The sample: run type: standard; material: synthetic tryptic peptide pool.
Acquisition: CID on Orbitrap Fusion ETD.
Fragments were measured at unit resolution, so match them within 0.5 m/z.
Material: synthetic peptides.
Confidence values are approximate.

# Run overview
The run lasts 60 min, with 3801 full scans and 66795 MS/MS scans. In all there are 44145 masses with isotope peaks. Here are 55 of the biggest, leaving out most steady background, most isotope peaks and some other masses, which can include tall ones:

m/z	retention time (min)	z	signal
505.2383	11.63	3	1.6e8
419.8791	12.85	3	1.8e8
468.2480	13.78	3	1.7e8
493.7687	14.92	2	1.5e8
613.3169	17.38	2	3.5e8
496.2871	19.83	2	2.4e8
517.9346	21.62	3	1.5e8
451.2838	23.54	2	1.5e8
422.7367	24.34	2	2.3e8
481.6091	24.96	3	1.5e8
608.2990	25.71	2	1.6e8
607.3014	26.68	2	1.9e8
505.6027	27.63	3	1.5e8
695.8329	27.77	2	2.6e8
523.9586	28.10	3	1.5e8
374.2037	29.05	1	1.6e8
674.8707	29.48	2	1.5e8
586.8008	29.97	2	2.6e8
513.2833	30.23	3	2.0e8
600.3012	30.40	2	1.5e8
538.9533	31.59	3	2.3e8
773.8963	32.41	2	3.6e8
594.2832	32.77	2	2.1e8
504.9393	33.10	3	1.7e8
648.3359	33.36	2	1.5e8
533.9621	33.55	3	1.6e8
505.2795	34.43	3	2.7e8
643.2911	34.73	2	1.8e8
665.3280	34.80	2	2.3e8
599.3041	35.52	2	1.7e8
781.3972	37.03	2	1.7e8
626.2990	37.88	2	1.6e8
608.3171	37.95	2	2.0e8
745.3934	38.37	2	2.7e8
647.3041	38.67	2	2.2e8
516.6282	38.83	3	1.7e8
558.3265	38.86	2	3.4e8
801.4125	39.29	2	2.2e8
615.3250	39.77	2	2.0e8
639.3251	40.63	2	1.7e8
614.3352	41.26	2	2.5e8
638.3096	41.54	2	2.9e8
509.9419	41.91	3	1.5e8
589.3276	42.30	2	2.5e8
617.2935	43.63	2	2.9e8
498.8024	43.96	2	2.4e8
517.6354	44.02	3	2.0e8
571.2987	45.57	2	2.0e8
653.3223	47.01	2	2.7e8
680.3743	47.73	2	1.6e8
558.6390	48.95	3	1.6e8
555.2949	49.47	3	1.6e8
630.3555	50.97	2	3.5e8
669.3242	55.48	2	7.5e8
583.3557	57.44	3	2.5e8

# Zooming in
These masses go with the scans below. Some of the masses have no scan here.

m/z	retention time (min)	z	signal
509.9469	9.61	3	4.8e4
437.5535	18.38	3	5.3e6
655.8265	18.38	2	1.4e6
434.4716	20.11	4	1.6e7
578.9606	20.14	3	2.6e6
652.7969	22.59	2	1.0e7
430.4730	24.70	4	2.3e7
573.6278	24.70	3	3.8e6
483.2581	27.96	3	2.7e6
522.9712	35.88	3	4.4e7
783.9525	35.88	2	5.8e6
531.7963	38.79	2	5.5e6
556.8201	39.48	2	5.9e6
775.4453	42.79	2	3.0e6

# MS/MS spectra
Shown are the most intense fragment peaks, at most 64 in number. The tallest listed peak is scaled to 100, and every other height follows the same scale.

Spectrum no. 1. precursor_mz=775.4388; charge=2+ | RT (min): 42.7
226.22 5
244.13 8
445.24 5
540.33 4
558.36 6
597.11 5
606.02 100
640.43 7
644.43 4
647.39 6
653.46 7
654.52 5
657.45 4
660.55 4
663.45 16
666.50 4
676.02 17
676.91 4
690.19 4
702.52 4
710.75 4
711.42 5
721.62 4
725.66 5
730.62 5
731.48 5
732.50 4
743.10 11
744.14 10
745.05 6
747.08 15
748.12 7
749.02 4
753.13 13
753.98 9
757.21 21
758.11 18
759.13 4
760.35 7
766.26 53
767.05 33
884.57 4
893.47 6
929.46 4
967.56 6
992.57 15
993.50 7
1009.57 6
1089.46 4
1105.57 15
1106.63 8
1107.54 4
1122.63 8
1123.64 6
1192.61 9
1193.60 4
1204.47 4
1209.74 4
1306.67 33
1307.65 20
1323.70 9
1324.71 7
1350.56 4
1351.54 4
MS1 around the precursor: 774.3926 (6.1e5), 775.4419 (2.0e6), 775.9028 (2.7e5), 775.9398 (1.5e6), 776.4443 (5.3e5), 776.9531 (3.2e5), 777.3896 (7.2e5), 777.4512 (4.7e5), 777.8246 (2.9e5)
What each peak is:
244.13,y2
445.24,y4
558.36,y5
657.45,y6
884.57,y8
606.02,y11^2+
663.45,y12^2+
893.47,b8
992.57,b9
1105.57,b10
1192.61,b11
1306.67,b12
226.22,y2-H2O
540.33,y5-H2O
640.43,y6-NH3
766.26,parent-H2O^2+
993.50,b9 isotope
1106.63,b10 isotope
1307.65,b12 isotope
Suggested sequence: [-17.0265]-QLDGIRNIVLSNPK
Reliability: 99%

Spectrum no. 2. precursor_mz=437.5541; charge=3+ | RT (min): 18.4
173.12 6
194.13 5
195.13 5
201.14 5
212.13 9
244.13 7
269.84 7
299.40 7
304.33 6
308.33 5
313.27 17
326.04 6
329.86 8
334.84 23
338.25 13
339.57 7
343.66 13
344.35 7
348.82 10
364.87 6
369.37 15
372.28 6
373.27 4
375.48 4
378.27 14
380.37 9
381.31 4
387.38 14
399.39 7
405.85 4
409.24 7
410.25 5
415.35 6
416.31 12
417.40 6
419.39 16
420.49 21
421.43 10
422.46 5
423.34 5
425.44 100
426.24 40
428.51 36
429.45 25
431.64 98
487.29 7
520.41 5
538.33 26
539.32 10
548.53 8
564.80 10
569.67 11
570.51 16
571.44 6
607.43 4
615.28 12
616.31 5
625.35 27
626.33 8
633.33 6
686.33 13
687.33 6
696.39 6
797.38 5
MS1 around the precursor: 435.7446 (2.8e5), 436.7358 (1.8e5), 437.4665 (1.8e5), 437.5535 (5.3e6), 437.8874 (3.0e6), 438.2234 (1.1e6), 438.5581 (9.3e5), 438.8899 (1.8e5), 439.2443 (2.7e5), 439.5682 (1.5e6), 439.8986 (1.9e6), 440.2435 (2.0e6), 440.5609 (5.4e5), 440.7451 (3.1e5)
What each peak is:
338.25,y2
425.44,y3
538.33,y4
625.35,y5
313.27,y5^2+
696.39,y6
348.82,y6^2+
372.28,b3
615.28,b6
308.33,b6^2+
686.33,b7
343.66,b7^2+
387.38,b8^2+
334.84,b7-H2O^2+
378.27,b8-H2O^2+
431.64,parent-H2O^3+
539.32,y4 isotope
616.31,b6 isotope
626.33,y5 isotope
687.33,b7 isotope
Suggested sequence: TNRDGAASLSYR
Reliability: 99%

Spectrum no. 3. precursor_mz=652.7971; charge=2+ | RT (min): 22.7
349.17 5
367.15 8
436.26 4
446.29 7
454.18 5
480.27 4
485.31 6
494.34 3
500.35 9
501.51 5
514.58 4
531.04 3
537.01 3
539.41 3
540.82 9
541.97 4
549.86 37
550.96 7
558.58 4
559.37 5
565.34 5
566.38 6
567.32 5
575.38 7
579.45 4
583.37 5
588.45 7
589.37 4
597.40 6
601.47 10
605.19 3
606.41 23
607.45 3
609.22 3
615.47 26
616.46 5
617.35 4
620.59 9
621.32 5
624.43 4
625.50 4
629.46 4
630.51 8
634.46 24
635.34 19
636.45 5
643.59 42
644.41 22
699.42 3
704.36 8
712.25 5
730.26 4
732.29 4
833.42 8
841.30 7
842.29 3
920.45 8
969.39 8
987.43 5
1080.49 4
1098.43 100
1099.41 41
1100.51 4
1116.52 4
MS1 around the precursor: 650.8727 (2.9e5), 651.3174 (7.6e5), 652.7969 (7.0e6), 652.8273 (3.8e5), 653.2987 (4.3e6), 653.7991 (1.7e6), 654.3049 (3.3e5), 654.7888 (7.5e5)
What each peak is:
446.29,y4
575.38,y5
704.36,y6
833.42,y7
920.45,y8
601.47,b6
730.26,b7
987.43,b9
1116.52,b10
615.47,b11^2+
367.15,b4-H2O
454.18,b5-H2O
712.25,b7-H2O
841.30,b8-H2O
969.39,b9-H2O
1098.43,b10-H2O
549.86,b10-H2O^2+
606.41,b11-H2O^2+
643.59,parent-H2O^2+
842.29,b8-H2O isotope
1099.41,b10-H2O isotope
Suggested sequence: EPSASEEEKELG
Reliability: 99%

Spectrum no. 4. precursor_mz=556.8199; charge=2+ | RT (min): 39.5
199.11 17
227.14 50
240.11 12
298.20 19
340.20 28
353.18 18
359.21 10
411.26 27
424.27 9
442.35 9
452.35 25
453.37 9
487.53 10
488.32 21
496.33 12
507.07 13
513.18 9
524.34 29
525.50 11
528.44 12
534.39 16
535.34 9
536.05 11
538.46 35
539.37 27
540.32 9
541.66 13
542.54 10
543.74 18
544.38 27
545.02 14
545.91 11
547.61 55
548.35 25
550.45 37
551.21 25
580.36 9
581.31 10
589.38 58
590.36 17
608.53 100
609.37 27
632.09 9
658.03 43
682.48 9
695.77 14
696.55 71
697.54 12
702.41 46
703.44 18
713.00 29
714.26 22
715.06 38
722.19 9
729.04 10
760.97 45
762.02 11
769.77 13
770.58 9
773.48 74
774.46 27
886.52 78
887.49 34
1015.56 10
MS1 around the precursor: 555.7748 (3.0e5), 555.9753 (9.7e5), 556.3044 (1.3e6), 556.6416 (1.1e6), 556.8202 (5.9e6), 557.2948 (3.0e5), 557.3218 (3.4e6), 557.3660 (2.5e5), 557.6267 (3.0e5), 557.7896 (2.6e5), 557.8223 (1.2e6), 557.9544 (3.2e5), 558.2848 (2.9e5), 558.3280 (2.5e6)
What each peak is:
359.21,y3
488.32,y4
589.38,y5
702.41,y6
773.48,y7
886.52,y8
1015.56,y9
227.14,b2
340.20,b3
411.26,b4
524.34,b5
199.11,a2
547.61,parent-H2O^2+
525.50,b5 isotope
590.36,y5 isotope
703.44,y6 isotope
774.46,y7 isotope
887.49,y8 isotope
Suggested sequence: PEIALTEALR
Reliability: 99%

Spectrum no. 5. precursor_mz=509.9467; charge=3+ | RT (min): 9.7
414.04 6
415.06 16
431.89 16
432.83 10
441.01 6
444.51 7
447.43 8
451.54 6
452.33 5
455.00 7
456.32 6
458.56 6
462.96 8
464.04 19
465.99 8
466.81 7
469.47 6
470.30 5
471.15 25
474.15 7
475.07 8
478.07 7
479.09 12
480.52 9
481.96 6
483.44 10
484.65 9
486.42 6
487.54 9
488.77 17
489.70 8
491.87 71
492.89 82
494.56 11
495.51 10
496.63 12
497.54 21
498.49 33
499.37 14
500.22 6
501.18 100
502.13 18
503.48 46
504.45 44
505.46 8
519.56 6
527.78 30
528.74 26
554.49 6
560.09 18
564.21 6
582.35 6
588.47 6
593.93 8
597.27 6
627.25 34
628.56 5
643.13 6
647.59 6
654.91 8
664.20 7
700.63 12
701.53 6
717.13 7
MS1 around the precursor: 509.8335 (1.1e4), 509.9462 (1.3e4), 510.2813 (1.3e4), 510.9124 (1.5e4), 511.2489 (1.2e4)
What each peak is: none made
Suggested sequence: no confident match

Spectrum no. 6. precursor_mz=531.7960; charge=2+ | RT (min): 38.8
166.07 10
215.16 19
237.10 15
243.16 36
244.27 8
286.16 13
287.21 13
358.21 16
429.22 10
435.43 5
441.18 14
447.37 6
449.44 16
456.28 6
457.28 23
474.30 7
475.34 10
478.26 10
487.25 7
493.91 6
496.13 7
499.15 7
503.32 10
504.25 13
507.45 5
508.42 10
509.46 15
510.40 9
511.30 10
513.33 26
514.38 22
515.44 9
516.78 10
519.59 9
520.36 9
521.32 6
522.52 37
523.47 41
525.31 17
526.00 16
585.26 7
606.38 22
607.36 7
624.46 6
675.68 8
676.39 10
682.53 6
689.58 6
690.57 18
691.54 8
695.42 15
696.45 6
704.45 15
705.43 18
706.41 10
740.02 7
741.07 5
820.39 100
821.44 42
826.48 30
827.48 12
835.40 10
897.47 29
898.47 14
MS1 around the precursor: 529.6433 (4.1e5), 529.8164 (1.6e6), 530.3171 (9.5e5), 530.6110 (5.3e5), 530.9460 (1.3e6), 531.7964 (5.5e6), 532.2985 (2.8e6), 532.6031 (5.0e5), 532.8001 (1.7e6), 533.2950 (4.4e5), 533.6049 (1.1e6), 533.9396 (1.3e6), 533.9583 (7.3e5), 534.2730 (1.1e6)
What each peak is:
166.07,y1
237.10,y2
478.26,y4
606.38,y5
705.43,y6
820.39,y7
475.34,y8^2+
243.16,b2
358.21,b3
457.28,b4
585.26,b5
826.48,b7
897.47,b8
215.16,a2
429.22,a4
522.52,parent-H2O^2+
607.36,y5 isotope
706.41,y6 isotope
821.44,y7 isotope
827.48,b7 isotope
898.47,b8 isotope
Suggested sequence: LEDVKLQAF
Reliability: 99%

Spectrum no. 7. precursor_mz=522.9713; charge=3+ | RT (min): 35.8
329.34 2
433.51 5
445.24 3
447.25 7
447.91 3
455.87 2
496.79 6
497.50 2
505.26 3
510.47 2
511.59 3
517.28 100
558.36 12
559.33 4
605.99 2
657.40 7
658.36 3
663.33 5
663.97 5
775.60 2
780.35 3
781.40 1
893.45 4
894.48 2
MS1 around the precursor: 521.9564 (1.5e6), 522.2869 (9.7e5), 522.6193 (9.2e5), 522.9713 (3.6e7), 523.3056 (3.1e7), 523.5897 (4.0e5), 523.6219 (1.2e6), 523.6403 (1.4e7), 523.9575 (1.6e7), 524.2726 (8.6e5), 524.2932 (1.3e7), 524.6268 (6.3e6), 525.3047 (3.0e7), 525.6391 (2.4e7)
Relative to scan 1, this peptide measures about 17.03 Da heavier. Recurring here: scan 1's y4, y5, y6 and y12^2+.
What each peak is:
445.24,y4
558.36,y5
657.40,y6
663.33,y12^2+
505.26,b9^2+
893.45,b8-NH3
517.28,parent-H2O^3+
559.33,y5 isotope
658.36,y6 isotope
894.48,b8-NH3 isotope
Suggested sequence: QLDGIRNIVLSNPK
Reliability: 90%

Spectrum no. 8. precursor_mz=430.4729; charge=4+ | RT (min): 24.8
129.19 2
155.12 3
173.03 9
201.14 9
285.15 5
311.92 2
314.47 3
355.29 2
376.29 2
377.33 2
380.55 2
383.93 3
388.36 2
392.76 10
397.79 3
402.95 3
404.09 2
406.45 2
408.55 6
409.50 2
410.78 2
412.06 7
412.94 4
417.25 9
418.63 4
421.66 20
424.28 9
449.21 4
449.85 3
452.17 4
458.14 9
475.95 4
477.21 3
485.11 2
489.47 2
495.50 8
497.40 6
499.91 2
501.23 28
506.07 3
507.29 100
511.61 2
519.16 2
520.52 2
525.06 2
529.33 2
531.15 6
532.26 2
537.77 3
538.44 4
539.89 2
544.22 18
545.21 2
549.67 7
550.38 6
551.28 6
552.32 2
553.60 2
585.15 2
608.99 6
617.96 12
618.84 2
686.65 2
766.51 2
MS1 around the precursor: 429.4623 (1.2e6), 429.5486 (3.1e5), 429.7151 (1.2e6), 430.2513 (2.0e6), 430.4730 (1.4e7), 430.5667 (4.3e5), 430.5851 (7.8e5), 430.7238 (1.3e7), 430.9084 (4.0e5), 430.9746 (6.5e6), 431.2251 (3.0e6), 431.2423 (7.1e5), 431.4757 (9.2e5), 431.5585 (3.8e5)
What each peak is:
388.36,y3
766.51,y6
449.21,y7^2+
617.96,y10^2+
458.14,y11^3+
507.29,y12^3+
201.14,b2
544.22,y13-H2O^3+
173.03,a2
Suggested sequence: AEFHHSIMSQYKLK
Reliability: 99%

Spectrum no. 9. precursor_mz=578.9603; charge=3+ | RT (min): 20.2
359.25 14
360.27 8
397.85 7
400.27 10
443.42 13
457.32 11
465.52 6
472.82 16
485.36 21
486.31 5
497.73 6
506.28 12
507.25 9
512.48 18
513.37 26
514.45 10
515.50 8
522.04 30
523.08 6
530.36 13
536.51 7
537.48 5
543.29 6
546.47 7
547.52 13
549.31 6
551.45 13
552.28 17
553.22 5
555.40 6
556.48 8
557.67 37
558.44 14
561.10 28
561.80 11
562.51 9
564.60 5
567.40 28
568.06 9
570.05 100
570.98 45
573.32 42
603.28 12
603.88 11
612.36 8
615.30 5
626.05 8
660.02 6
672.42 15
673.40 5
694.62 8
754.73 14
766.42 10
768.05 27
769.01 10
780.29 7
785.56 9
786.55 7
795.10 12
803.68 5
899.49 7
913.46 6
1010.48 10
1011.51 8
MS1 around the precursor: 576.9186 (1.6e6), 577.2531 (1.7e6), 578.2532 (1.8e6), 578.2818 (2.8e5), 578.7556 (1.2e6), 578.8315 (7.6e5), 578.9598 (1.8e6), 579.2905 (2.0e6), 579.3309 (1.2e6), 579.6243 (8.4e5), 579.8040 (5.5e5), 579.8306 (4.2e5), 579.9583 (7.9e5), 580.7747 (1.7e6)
Relative to scan 8, this peptide measures about 16.00 Da heavier. Shared peaks include scan 8's y6. Shifted by that mass, divided by the ion's charge: that scan's y10^2+ to 626.05, y12^3+ to 512.48.
What each peak is:
551.45,y4
766.42,y6
913.46,y7
557.67,y9^2+
626.05,y10^2+
694.62,y11^2+
768.05,y12^2+
512.48,y12^3+
795.10,b13^2+
457.32,y7^2+ or a4
485.36,b8^2+ or b4
573.32,parent-H2O^3+
Suggested sequence: AEFHHSIM[+15.9949]SQYKLK
Reliability: 99%

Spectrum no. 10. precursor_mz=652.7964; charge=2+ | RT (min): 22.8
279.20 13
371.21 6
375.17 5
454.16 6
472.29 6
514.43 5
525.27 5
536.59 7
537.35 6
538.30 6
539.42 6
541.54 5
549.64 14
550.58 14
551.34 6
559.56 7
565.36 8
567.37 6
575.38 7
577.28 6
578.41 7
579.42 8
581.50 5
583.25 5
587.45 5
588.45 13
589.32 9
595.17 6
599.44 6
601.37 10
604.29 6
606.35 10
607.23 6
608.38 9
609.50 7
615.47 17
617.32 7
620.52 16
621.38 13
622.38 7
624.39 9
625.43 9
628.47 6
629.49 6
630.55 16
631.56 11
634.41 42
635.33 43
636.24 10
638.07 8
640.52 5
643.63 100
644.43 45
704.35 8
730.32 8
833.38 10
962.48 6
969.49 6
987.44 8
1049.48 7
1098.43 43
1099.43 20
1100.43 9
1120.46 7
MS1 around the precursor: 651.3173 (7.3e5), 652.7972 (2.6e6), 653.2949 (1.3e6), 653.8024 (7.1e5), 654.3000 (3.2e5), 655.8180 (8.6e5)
Same precursor as scan 3 and at about the same time. Recurring here: scan 3's b6, b7, b9, b11^2+, y5, y6 and y7.
What each peak is:
575.38,y5
704.35,y6
833.38,y7
588.45,y11^2+
472.29,b5
601.37,b6
730.32,b7
987.44,b9
615.47,b11^2+
579.42,y11-H2O^2+
454.16,b5-H2O
583.25,b6-H2O
969.49,b9-H2O
1098.43,b10-H2O
643.63,parent-H2O^2+
Suggested sequence: EPSASEEEKELG
Reliability: 99%

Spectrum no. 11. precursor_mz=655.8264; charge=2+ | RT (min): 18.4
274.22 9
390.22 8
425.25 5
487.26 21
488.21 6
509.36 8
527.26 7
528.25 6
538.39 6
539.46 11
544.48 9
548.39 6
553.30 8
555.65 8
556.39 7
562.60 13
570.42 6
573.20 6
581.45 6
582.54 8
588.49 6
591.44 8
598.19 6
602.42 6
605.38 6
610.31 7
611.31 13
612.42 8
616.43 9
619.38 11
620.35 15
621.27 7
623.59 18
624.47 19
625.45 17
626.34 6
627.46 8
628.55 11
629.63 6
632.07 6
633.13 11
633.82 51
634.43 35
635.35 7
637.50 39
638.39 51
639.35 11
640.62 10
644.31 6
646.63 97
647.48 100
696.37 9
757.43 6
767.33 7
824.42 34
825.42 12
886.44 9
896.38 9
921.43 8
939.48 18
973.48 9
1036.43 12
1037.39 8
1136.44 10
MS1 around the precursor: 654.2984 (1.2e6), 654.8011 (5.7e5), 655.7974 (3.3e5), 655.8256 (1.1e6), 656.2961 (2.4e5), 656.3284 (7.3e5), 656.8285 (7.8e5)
Same neutral mass as scan 2, at another charge and at about the same time. The peaks in common include scan 2's y3, y4 and y6.
What each peak is:
425.25,y3
538.39,y4
696.37,y6
767.33,y7
824.42,y8
939.48,y9
548.39,y10^2+
605.38,y11^2+
487.26,b4
886.44,b9
973.48,b10
1136.44,b11
921.43,y9-H2O
539.46,y10-H2O^2+
527.26,b5-NH3
598.19,b6-NH3
646.63,parent-H2O^2+
488.21,b4 isotope
825.42,y8 isotope
Suggested sequence: TNRDGAASLSYR
Reliability: 99%

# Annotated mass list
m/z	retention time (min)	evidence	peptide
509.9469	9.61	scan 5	unknown
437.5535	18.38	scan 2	TNRDGAASLSYR
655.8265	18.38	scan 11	TNRDGAASLSYR
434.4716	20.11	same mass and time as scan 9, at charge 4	AEFHHSIM[+15.9949]SQYKLK
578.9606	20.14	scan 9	AEFHHSIM[+15.9949]SQYKLK
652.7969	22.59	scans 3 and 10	EPSASEEEKELG
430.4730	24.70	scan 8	AEFHHSIMSQYKLK
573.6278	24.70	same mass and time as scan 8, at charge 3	AEFHHSIMSQYKLK
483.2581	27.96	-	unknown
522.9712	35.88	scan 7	QLDGIRNIVLSNPK
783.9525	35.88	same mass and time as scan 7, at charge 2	QLDGIRNIVLSNPK
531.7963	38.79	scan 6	LEDVKLQAF
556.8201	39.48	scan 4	PEIALTEALR
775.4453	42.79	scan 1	[-17.0265]-QLDGIRNIVLSNPK